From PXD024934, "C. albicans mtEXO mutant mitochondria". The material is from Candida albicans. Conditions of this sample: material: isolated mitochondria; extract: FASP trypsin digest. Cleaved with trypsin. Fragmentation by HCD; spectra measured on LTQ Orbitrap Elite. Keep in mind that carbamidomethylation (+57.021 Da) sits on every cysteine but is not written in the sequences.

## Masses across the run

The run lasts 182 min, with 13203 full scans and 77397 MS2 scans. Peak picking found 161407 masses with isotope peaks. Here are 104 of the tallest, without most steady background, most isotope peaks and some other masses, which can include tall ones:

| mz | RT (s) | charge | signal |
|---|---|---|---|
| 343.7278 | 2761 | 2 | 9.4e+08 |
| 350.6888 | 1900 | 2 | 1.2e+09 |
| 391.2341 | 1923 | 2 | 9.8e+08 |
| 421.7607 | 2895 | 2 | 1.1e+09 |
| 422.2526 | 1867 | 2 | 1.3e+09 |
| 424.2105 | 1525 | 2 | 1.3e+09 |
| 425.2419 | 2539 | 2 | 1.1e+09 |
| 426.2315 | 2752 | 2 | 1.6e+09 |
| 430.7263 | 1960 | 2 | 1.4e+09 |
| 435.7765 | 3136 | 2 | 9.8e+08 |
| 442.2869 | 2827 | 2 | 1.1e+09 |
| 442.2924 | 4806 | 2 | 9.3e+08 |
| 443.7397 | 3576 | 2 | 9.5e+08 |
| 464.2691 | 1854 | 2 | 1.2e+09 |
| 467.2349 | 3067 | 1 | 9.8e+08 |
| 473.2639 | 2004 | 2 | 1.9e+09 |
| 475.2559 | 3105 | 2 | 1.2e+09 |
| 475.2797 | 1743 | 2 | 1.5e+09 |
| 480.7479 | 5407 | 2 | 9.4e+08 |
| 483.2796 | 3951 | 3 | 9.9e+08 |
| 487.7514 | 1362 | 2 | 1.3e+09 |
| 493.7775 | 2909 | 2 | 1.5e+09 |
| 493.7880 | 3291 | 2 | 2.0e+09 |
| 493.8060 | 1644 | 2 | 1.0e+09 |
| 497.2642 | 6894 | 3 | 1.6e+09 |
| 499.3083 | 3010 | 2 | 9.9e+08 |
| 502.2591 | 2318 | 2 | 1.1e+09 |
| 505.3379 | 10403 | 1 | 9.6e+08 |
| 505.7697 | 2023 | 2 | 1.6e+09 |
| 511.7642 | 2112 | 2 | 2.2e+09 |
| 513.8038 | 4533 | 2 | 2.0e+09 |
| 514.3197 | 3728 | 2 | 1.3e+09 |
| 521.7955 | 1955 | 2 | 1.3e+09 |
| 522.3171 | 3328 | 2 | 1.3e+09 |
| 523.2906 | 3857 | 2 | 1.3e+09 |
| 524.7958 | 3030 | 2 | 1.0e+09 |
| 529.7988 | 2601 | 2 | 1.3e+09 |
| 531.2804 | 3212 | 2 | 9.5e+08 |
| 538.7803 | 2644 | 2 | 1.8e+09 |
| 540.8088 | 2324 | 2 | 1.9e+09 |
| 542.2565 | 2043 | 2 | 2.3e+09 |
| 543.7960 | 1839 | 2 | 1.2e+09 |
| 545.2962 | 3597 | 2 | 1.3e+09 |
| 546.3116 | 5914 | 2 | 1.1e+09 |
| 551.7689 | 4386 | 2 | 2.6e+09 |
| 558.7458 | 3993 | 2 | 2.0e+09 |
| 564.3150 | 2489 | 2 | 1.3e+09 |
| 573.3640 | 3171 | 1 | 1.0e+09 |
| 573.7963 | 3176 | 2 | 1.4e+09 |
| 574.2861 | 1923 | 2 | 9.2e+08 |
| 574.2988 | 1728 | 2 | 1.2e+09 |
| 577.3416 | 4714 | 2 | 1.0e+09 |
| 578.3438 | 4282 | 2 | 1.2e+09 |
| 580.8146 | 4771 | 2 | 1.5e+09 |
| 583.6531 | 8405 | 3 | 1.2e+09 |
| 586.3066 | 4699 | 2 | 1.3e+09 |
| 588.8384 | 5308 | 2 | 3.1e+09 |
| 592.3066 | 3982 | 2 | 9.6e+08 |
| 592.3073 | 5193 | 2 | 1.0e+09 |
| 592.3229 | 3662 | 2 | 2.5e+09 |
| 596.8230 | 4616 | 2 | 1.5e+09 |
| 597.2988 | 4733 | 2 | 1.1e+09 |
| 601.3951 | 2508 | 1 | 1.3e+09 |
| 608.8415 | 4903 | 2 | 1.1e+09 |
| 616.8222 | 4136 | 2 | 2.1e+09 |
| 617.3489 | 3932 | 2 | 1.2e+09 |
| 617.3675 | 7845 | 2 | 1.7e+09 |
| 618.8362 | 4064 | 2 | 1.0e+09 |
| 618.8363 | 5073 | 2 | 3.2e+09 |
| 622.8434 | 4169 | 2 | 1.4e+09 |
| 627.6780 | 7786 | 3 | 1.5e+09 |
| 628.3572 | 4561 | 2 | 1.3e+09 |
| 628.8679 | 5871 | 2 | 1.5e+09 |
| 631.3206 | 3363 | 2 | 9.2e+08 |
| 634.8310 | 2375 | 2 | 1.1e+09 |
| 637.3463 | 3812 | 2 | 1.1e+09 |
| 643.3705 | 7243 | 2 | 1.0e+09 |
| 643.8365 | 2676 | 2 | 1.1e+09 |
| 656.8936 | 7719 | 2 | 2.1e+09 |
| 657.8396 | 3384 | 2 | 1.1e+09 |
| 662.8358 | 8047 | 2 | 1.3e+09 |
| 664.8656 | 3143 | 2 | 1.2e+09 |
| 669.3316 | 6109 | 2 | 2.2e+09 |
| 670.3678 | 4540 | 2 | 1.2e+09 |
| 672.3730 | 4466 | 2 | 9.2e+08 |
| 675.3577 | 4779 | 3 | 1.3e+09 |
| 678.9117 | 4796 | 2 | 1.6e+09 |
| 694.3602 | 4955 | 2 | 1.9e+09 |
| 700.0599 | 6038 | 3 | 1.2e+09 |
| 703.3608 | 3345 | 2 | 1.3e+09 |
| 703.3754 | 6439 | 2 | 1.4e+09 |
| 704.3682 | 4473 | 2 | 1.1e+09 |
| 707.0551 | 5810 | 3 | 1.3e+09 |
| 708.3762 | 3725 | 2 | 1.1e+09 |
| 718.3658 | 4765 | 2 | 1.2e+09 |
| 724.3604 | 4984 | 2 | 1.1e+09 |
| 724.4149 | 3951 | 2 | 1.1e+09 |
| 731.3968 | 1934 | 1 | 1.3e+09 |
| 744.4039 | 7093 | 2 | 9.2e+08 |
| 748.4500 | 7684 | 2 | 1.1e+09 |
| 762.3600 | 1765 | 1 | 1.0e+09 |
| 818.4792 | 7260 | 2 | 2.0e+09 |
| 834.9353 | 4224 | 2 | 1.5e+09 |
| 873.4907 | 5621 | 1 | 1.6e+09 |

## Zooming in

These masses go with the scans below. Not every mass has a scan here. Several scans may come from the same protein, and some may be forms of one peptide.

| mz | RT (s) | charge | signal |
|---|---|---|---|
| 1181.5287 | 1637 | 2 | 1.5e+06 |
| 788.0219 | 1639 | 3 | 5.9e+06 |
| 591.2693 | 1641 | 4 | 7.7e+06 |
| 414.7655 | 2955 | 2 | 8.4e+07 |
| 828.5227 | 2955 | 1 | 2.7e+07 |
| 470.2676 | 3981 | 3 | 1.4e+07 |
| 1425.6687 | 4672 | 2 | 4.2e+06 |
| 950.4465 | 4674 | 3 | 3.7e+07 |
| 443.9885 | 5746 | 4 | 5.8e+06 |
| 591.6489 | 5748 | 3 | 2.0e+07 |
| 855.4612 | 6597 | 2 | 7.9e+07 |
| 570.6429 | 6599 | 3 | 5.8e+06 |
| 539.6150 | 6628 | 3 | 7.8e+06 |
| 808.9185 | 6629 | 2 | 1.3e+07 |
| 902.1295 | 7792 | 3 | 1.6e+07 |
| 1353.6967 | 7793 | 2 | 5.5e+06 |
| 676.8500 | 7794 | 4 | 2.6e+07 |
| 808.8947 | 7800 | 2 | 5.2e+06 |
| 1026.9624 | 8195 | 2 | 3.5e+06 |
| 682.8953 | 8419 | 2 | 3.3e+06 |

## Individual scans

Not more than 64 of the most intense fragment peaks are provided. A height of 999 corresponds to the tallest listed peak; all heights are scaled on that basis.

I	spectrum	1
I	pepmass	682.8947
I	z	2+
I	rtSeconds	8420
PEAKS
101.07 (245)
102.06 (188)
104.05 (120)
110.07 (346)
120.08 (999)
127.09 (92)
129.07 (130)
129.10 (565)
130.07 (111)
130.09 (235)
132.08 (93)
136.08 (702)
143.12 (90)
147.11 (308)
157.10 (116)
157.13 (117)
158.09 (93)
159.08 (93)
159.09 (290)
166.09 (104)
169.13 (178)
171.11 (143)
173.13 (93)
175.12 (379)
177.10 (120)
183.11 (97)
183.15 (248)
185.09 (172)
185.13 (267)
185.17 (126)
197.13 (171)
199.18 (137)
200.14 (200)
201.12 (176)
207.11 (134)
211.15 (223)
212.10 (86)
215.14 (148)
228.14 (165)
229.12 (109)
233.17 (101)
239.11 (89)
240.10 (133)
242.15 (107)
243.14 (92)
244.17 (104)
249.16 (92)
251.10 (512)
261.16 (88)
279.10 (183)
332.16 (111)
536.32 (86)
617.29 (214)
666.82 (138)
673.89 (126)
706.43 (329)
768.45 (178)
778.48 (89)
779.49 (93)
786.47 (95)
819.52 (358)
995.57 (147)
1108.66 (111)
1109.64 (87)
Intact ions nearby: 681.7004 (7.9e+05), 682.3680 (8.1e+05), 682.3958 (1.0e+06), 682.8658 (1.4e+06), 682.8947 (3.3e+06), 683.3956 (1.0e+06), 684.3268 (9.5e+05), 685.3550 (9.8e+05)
Assignments:
175.12	y1 +R
768.45	y6
995.57	y8 +NI
1108.66	y9 +L
158.09	y1-NH3
239.11	b2-H2O
240.10	b2-NH3
101.07	a1
673.89	p-H2O++
120.08	imm F
136.08	imm Y
Interpretation: QQLNIFAVIYR
Probability: 0.90
Protein: Alpha-1,4 glucan phosphorylase (GPH1, A0A1D8PQQ3)

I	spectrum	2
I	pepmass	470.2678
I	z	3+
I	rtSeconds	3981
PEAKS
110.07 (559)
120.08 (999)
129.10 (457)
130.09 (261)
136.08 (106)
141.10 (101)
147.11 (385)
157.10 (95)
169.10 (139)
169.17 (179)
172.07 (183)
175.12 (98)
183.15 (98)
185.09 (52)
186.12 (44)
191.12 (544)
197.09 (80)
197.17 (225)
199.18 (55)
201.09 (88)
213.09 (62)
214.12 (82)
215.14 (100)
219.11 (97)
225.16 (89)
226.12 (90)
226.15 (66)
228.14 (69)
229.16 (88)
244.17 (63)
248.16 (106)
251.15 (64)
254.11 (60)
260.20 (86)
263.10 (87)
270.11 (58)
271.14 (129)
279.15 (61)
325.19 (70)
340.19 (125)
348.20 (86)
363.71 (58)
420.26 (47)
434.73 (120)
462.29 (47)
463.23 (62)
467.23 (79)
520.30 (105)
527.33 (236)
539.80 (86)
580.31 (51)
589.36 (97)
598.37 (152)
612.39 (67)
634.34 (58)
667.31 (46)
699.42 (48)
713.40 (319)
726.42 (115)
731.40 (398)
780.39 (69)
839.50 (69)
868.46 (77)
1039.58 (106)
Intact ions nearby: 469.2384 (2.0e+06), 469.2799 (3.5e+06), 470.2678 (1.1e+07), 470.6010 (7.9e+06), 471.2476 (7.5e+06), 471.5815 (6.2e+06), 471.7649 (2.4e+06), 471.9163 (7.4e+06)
Assignments:
147.11	y1 +K
260.20	y2 +I
589.36	y5 +SEL
726.42	y6 +H
363.71	y6++
839.50	y7 +L
420.26	y7++
1039.58	y9 +AE
520.30	y9++
214.12	b2 +VN
271.14	b3 +G
129.10	y1-H2O
130.09	y1-NH3
197.09	b2-NH3
254.11	b3-NH3
186.12	a2
228.14	GVA internal
467.23	ELHS internal
110.07	imm H
Interpretation: VNGVAELHSELIK
Probability: 0.99
Protein: Alpha-1,4 glucan phosphorylase (GPH1, A0A1D8PQQ3)
Probable second peptide in the scan: AFDPIHPGDTLTK [z=3] - b2 219.11, y2 248.16, y4 462.29, y6 634.34, y7 731.40, y8 868.46

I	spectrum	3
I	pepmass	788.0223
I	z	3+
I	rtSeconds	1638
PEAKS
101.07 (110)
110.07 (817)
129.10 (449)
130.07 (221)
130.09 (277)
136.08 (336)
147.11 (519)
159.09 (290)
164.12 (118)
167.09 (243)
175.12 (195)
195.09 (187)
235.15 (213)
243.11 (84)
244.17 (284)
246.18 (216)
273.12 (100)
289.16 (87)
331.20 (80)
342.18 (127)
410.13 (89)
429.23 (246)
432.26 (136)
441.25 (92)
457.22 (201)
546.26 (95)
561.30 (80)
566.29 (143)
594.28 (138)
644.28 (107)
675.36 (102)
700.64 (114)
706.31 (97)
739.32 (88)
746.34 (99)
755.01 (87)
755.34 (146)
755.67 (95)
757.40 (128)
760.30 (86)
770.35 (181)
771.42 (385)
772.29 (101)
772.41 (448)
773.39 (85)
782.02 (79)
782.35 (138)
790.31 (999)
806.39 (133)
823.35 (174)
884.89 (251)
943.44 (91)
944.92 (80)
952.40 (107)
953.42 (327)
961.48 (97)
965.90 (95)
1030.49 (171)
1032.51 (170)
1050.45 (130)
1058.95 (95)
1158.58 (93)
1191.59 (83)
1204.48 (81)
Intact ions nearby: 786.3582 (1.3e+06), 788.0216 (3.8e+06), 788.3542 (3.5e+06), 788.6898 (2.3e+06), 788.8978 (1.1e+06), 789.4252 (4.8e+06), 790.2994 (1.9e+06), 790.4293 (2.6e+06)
Assignments:
147.11	y1 +K
246.18	y2 +V
432.26	y3 +W
561.30	y4 +E
675.36	y5 +N
806.39	y6 +M
943.44	y7 +H
1030.49	y8 +S
1158.58	y9 +K
770.35	y12++ +EHD
884.89	y15++ +GGD
953.42	y16++ +H
1050.45	y18++ +GH
700.64	y18+++
457.22	b4
594.28	b5 +H
823.35	b8 +GGD
952.40	b9 +E
1204.48	b11 +HD
965.90	b17++
1058.95	b18++ +W
129.10	y1-H2O
130.09	y1-NH3
944.92	y16-NH3++
235.15	a2
429.23	a4
566.29	a5
782.02	p-H2O+++
782.35	p-NH3+++
167.09	GH-CO internal
195.09	GH internal
110.07	imm H
136.08	imm Y
159.09	imm W
Interpretation: VYGHHGGDEHDKSHMNEWVK
Probability: 0.99
Protein: Alpha-1,4 glucan phosphorylase (GPH1, A0A1D8PQQ3)

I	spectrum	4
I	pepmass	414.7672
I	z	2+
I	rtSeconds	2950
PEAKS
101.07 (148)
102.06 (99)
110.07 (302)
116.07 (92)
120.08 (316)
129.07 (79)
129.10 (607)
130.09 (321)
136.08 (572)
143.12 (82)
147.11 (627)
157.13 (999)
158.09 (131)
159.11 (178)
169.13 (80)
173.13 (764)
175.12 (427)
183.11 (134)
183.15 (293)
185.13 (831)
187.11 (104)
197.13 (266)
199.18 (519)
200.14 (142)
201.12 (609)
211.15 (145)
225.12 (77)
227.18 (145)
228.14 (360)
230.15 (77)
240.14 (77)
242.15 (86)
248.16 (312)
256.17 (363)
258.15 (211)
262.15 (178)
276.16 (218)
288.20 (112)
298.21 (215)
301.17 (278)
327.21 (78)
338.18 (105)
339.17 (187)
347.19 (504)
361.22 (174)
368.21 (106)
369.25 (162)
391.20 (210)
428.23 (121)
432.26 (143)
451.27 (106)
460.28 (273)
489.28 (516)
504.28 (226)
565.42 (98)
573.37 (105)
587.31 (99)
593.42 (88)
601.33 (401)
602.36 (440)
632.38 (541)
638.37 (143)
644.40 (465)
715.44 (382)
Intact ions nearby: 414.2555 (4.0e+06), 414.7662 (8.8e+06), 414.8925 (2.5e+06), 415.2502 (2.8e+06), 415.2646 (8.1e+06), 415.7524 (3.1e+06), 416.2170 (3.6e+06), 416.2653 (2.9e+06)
Assignments:
147.11	y1 +K
276.16	y2 +E
347.19	y3 +A
460.28	y4 +I
573.37	y5 +L
644.40	y6 +A
715.44	y7 +A
185.13	b2 +LA
256.17	b3 +A
369.25	b4 +L
129.10	y1-H2O
130.09	y1-NH3
258.15	y2-H2O
157.13	a2
298.21	ALI internal
102.06	imm E
Interpretation: LAALIAEK
Probability: 0.99
Protein: Alpha-1,4 glucan phosphorylase (GPH1, A0A1D8PQQ3)

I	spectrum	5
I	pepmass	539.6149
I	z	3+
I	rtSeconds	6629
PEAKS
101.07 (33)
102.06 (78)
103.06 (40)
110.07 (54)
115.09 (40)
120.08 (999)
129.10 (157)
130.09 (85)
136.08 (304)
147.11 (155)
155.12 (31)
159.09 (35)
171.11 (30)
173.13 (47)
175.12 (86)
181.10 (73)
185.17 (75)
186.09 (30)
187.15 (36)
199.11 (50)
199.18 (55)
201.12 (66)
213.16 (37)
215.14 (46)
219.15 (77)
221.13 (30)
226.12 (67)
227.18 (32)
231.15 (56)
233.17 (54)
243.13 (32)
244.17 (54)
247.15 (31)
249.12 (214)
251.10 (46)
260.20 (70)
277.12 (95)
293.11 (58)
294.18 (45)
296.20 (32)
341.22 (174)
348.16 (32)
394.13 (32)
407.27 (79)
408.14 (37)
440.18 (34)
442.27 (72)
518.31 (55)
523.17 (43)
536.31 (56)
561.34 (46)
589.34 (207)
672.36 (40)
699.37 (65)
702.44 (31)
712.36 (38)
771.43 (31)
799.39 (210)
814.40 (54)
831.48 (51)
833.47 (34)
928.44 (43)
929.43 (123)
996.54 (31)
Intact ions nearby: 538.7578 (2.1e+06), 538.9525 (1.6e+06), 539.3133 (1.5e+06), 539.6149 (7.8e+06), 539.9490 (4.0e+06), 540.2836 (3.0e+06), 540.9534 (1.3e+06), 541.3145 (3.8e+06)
Assignments:
147.11	y1 +K
260.20	y2 +L
407.27	y3 +F
536.31	y4 +E
699.37	y5 +Y
814.40	y6 +D
929.43	y7 +D
442.27	b4
589.34	b5 +F
129.10	y1-H2O
130.09	y1-NH3
561.34	a5
215.14	LE-CO internal
219.15	FV-CO internal
243.13	LE internal
247.15	FV internal
249.12	EF-CO internal
277.12	EF internal
293.11	YE internal
348.16	EAF internal
394.13	DDY internal
408.14	DYE internal
440.18	YEF internal
523.17	DDYE internal
102.06	imm E
120.08	imm F
136.08	imm Y
Interpretation: KLEAFVDDYEFLK
Probability: 0.99
Protein: Alpha-1,4 glucan phosphorylase (GPH1, A0A1D8PQQ3)

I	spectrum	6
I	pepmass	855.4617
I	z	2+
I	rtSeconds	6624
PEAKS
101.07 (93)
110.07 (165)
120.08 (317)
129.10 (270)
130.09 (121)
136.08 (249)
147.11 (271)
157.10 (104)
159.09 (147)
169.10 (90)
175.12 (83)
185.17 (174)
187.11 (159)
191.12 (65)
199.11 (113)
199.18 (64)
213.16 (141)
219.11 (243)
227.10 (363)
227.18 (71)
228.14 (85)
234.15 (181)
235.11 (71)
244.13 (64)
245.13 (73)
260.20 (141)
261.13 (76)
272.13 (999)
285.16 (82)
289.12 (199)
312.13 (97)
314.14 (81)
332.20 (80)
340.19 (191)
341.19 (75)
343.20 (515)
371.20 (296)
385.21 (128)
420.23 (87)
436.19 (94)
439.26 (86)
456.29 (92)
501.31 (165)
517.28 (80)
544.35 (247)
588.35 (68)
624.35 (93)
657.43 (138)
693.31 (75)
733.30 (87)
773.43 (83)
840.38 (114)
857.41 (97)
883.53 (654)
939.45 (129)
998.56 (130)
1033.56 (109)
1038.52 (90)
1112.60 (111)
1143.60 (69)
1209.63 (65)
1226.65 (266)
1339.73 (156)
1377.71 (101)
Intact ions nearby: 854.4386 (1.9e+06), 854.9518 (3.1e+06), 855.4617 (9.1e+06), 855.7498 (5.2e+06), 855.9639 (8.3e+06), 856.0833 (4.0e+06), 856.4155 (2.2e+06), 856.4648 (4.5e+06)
Assignments:
147.11	y1 +K
260.20	y2 +L
544.35	y5 +GNL
657.43	y6 +I
883.53	y8 +PE
998.56	y9 +D
1112.60	y10 +N
1226.65	y11 +N
1339.73	y12 +I
157.10	b2 +VG
272.13	b3 +D
371.20	b4 +V
130.09	y1-NH3
129.10	a2
244.13	a3
343.20	a4
285.16	IGN internal
340.19	PEI internal
385.21	GDVI internal
Interpretation: VGDVINNDPEIGNLLK
Probability: 0.99
Protein: Alpha-1,4 glucan phosphorylase (GPH1, A0A1D8PQQ3)

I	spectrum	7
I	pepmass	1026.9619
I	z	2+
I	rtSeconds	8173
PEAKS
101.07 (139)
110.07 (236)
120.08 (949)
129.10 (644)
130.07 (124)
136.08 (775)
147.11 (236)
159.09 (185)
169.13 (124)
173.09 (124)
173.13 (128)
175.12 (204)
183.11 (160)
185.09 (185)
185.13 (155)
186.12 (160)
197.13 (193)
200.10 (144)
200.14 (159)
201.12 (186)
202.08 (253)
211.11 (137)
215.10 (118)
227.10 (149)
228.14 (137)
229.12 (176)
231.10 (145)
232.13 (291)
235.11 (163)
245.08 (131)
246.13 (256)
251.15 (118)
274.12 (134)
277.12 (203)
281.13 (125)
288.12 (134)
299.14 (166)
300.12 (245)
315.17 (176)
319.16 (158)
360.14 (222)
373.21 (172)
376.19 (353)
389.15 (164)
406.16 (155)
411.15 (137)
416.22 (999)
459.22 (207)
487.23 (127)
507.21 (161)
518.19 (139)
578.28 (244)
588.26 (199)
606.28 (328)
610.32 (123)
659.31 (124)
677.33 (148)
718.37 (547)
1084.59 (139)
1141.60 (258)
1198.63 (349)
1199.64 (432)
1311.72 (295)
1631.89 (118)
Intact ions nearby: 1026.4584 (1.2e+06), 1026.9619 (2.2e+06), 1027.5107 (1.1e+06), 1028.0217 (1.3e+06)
Assignments:
232.13	y2 +NV
319.16	y3 +S
416.22	y4 +P
274.12	b2 +CI
389.15	b3 +D
518.19	b4 +E
215.10	y2-NH3
246.13	a2
281.13	PSN-H2O internal
299.14	PSN internal
136.08	imm Y
159.09	imm W
Interpretation: CIDEYAENIWNVEPSNV as its M+1 isotope
Probability: 0.75
Protein: Alpha-1,4 glucan phosphorylase (GPH1, A0A1D8PQQ3), if the peptide is right

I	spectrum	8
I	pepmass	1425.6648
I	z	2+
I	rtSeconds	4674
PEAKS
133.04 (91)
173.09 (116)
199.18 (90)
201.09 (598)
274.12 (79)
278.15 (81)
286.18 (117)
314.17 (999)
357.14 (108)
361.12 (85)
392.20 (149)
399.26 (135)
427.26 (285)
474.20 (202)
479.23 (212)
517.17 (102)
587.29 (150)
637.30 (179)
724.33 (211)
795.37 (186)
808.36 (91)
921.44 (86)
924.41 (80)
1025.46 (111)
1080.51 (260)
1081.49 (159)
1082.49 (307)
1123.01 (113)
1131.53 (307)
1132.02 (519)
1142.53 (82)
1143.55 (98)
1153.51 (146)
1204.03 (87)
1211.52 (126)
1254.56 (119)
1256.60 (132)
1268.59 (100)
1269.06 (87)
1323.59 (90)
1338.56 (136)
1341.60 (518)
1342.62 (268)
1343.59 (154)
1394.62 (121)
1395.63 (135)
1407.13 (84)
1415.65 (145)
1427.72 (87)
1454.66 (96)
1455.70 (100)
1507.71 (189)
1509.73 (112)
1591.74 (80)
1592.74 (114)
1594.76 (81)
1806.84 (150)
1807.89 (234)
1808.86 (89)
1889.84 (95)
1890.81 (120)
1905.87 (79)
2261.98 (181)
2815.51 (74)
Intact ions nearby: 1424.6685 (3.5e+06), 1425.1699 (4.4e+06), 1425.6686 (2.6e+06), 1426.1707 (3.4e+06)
Assignments:
278.15	y2 +MK
392.20	y3 +N
479.23	y4 +S
637.30	y6 +GT
724.33	y7 +S
795.37	y8 +A
924.41	y9 +E
1025.46	y10 +T
1082.49	y11 +G
1153.51	y12 +A
1254.56	y13 +T
1341.60	y14 +S
1454.66	y15 +I
1591.74	y16 +H
1905.87	y19 +LSN
1131.53	y23++
1211.52	y24++ +C
201.09	b2 +AE
314.17	b3 +I
427.26	b4 +I
587.29	b5 +C
1143.55	b11
1394.62	b13 +NH
1507.71	b14 +I
1594.76	b15 +S
1323.59	y14-H2O
1123.01	y23-NH3++
1806.84	b18-NH3
1342.62	b27-H2O++
173.09	a2
286.18	a3
399.26	a4
1415.65	p-H2O++
274.12	IC internal
357.14	PGSD internal
133.04	imm C(cam)
1132.02	y23++ iso1
1395.63	b13 iso1
1592.74	y16 iso1
Interpretation: AEIICPGSDLSNHISTAGTEASGTSNMK as its M+2 isotope
Probability: 0.99
Protein: Alpha-1,4 glucan phosphorylase (GPH1, A0A1D8PQQ3)

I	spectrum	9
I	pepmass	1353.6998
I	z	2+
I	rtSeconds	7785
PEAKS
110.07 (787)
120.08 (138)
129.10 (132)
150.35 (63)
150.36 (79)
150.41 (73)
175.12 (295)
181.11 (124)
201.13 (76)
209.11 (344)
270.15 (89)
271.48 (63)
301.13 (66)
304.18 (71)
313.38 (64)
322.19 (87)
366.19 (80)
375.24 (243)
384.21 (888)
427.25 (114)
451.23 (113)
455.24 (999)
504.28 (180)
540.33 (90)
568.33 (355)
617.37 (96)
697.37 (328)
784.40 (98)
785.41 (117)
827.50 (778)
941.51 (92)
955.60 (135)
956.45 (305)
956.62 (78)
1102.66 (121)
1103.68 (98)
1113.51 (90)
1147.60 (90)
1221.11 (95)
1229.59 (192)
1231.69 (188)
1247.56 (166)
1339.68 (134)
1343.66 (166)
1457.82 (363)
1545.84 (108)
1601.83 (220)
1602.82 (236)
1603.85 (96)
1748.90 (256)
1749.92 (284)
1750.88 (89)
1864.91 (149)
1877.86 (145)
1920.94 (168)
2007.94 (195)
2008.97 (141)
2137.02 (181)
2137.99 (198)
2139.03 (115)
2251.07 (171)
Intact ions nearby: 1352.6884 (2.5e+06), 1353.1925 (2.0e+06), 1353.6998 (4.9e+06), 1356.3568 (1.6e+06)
Assignments:
175.12	y1 +R
375.24	y3 +SI
504.28	y4 +E
617.37	y5 +I
827.50	y7 +PL
955.60	y8 +K
1102.66	y9 +F
1231.69	y10 +E
1457.82	y12 +PE
1601.83	y14 +GS
1748.90	y15 +F
1920.94	y17 +GD
2137.02	y19 +ES
1229.59	y22++ +HAI
384.21	b3 +VFH
455.24	b4 +A
568.33	b5 +I
697.37	b6 +E
784.40	b7 +S
956.45	b9 +GD
1247.56	b12 +FGS
1877.86	b17
1221.11	y22-NH3++
366.19	b3-H2O
427.25	a4
540.33	a5
1343.66	p-H2O++
181.11	HA-CO internal
201.13	SI internal
209.11	HA internal
322.19	HAI internal
451.23	HAIE internal
110.07	imm H
120.08	imm F
785.41	b7 iso1
Interpretation: VFHAIESGDFGSPEEFKPLIESIR as its M+2 isotope
Probability: 0.99
Protein: Alpha-1,4 glucan phosphorylase (GPH1, A0A1D8PQQ3)

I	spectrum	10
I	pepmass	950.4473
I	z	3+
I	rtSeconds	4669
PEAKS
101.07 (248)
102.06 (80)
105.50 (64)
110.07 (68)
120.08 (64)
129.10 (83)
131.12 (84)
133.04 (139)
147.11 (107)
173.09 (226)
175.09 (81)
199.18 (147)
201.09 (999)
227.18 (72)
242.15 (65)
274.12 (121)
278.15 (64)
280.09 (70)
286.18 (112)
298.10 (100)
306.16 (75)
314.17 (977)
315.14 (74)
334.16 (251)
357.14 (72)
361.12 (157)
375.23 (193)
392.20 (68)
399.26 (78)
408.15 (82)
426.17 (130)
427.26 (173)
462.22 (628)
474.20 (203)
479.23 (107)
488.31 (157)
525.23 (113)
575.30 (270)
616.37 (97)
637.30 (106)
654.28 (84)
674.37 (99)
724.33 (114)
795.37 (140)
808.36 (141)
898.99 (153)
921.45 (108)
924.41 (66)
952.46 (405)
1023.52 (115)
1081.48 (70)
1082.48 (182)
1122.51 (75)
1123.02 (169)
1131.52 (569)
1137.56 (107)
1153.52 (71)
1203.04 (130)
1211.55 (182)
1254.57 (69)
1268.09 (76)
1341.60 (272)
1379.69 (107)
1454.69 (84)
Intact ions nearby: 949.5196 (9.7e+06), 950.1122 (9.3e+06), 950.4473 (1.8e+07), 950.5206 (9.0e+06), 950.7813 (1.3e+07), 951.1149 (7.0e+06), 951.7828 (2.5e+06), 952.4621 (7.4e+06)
Assignments:
147.11	y1 +K
278.15	y2 +M
392.20	y3 +N
479.23	y4 +S
637.30	y6 +GT
724.33	y7 +S
795.37	y8 +A
924.41	y9 +E
1082.48	y11 +GT
1153.52	y12 +A
1254.57	y13 +T
1341.60	y14 +S
1454.69	y15 +I
1131.52	y23++
1211.55	y24++ +C
1268.09	y25++ +I
201.09	b2 +AE
314.17	b3 +I
427.26	b4 +I
129.10	y1-H2O
1122.51	y23-H2O++
1123.02	y23-NH3++
1203.04	y24-NH3++
173.09	a2
286.18	a3
399.26	a4
199.18	II-CO internal
227.18	II internal
274.12	IC internal
357.14	PGSD internal
102.06	imm E
110.07	imm H
133.04	imm C(cam)
Interpretation: AEIICPGSDLSNHISTAGTEASGTSNMK as its M+1 isotope
Probability: 0.99
Protein: Alpha-1,4 glucan phosphorylase (GPH1, A0A1D8PQQ3)

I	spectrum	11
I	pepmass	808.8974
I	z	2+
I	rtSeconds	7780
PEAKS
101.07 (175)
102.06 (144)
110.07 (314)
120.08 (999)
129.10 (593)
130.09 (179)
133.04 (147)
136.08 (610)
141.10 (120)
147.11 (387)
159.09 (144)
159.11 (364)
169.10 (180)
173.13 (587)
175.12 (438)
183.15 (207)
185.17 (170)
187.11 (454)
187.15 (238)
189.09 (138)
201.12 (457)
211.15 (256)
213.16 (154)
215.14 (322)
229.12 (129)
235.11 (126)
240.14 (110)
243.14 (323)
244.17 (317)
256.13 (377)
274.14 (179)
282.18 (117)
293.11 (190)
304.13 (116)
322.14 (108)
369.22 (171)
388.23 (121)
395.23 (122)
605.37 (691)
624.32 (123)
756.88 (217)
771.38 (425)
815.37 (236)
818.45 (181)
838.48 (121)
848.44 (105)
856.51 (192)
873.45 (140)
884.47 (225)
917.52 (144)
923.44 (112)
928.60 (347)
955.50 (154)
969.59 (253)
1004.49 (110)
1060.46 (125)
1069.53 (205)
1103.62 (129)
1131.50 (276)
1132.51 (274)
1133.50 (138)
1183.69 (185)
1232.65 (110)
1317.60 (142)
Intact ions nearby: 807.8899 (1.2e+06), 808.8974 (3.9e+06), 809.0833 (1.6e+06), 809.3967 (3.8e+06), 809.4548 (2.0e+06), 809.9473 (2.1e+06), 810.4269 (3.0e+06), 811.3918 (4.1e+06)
Assignments:
175.12	y1 +R
815.37	y7
1060.46	y9 +NM
1131.50	y10 +A
1317.60	y12 +SV
187.11	b2 +SV
169.10	b2-H2O
282.18	b3-H2O
369.22	b4-H2O
159.11	a2
304.13	FSS-H2O internal
322.14	FSS internal
120.08	imm F
Interpretation: SVLSVANMGFFSSDR
Probability: 0.90
Protein: Alpha-1,4 glucan phosphorylase (GPH1, A0A1D8PQQ3)

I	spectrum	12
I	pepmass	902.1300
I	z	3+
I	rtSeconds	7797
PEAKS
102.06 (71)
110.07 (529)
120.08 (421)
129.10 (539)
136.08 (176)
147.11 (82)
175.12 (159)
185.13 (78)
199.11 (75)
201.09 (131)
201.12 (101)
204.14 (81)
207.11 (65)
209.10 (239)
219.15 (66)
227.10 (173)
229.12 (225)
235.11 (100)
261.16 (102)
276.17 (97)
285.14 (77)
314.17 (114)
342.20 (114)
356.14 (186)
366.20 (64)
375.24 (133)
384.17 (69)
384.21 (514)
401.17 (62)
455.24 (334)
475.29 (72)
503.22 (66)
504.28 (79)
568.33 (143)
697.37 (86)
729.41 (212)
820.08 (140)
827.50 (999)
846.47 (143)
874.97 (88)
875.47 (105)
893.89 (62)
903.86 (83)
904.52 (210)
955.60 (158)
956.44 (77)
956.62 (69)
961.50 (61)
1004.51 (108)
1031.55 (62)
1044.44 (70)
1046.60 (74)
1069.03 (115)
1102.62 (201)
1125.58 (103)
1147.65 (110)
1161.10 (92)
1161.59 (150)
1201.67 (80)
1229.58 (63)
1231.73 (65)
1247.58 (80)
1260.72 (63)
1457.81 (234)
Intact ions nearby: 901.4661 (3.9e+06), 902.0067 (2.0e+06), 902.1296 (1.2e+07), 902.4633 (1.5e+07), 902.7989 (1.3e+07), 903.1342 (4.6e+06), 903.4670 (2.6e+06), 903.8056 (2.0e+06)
Assignments:
175.12	y1 +R
375.24	y3 +SI
504.28	y4 +E
827.50	y7 +PLI
955.60	y8 +K
1457.81	y12
729.41	y12++
874.97	y15++ +FGS
1004.51	y18++ +SGD
1069.03	y19++ +E
1125.58	y20++ +I
1161.10	y21++ +A
820.08	y22+++ +H
384.21	b3 +VFH
455.24	b4 +A
568.33	b5 +I
697.37	b6 +E
1247.58	b12
366.20	b3-H2O
1229.58	b12-H2O
219.15	a2
185.13	AI internal
199.11	PE-CO internal
201.12	SI internal
209.10	HA internal
227.10	PE internal
276.17	FK internal
285.14	FH internal
314.17	AIE internal
503.22	PEEF internal
102.06	imm E
110.07	imm H
120.08	imm F
875.47	y15++ iso1
1161.59	y21++ iso1
Interpretation: VFHAIESGDFGSPEEFKPLIESIR
Probability: 0.90
Protein: Alpha-1,4 glucan phosphorylase (GPH1, A0A1D8PQQ3)
Probable second peptide in the scan: VELAELTSIGNSLTINK [z=2] - y1 147.11, b2 229.12, y2 261.16, b3 342.20, y4 475.29, y8 846.47, y10 1046.60, y11 1147.65, y12 1260.72

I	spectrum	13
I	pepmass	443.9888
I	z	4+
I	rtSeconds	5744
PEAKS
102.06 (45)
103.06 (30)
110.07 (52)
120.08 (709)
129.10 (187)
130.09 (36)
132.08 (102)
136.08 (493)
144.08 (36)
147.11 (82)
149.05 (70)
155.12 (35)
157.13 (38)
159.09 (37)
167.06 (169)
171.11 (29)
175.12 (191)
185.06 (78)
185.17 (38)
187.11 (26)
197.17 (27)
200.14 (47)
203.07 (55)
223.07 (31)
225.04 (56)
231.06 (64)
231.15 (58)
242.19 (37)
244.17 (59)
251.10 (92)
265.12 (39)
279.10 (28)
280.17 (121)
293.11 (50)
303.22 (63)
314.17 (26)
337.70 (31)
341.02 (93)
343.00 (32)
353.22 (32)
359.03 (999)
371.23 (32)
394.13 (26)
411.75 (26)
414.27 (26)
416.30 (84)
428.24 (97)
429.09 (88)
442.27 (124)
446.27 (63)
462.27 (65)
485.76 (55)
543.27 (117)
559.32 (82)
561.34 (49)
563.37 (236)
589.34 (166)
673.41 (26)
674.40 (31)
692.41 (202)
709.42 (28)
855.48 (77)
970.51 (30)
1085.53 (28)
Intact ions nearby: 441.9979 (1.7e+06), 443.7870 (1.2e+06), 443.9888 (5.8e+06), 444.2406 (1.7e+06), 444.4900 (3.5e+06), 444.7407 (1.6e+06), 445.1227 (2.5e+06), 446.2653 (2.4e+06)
Relative to scan 5, this peptide measures about 156.10 Da heavier. Shared peaks include scan 5's b4 and b5. Shifted by that mass: that scan's y1 to 303.22 (y2 here), y2 to 416.30 (y3 here), y3 to 563.37 (y4 here), y4 to 692.41 (y5 here), y5 to 855.48 (y6 here).
Assignments:
175.12	y1 +R
303.22	y2 +K
416.30	y3 +L
563.37	y4 +F
692.41	y5 +E
855.48	y6 +Y
428.24	y6++
970.51	y7 +D
485.76	y7++
1085.53	y8 +D
543.27	y8++
242.19	b2 +KL
371.23	b3 +E
442.27	b4 +A
589.34	b5 +F
200.14	y3-NH3++
674.40	y5-H2O
337.70	y5-H2O++
353.22	b3-H2O
414.27	a4
561.34	a5
203.07	DD-CO internal
231.06	DD internal
251.10	DY-CO internal
265.12	YE-CO internal
279.10	DY internal
293.11	YE internal
314.17	LEA internal
394.13	DDY internal
102.06	imm E
120.08	imm F
136.08	imm Y
Interpretation: KLEAFVDDYEFLKR
Probability: 0.99
Protein: Alpha-1,4 glucan phosphorylase (GPH1, A0A1D8PQQ3)

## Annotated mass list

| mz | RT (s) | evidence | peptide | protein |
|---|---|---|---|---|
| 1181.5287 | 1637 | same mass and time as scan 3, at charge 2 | VYGHHGGDEHDKSHMNEWVK | GPH1 |
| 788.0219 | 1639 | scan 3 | VYGHHGGDEHDKSHMNEWVK | GPH1 |
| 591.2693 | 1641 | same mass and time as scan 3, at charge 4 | VYGHHGGDEHDKSHMNEWVK | GPH1 |
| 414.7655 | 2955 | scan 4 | LAALIAEK | GPH1 |
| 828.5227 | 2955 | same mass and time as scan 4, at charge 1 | LAALIAEK | GPH1 |
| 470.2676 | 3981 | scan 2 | VNGVAELHSELIK | GPH1 |
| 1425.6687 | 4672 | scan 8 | AEIICPGSDLSNHISTAGTEASGTSNMK as its M+2 isotope | GPH1 |
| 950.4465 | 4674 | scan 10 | AEIICPGSDLSNHISTAGTEASGTSNMK as its M+1 isotope | GPH1 |
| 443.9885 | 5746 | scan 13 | KLEAFVDDYEFLKR | GPH1 |
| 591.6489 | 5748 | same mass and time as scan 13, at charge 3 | KLEAFVDDYEFLKR | GPH1 |
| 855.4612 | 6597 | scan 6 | VGDVINNDPEIGNLLK | GPH1 |
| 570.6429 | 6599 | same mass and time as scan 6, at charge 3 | VGDVINNDPEIGNLLK | GPH1 |
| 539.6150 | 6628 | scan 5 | KLEAFVDDYEFLK | GPH1 |
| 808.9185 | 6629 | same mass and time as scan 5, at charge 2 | KLEAFVDDYEFLK | GPH1 |
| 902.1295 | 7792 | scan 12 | VFHAIESGDFGSPEEFKPLIESIR | GPH1 |
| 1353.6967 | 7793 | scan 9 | VFHAIESGDFGSPEEFKPLIESIR as its M+2 isotope | GPH1 |
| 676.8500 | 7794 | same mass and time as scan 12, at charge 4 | VFHAIESGDFGSPEEFKPLIESIR | GPH1 |
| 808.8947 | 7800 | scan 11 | SVLSVANMGFFSSDR | GPH1 |
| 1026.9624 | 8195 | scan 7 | CIDEYAENIWNVEPSNV as its M+1 isotope (uncertain) | GPH1, if the peptide is right |
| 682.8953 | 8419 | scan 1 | QQLNIFAVIYR | GPH1 |

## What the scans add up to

- Scans 1, 2, 3, 4, 5, 6, 8, 9, 10, 11, 12 and 13: 10 peptides of Alpha-1,4 glucan phosphorylase (GPH1, A0A1D8PQQ3). These scans cover residues 499-511, 547-554, 571-584, 627-637, 687-702, 714-741, 800-823, 848-867 and 869-883 of its 900 residues. Scan 7 may belong here too.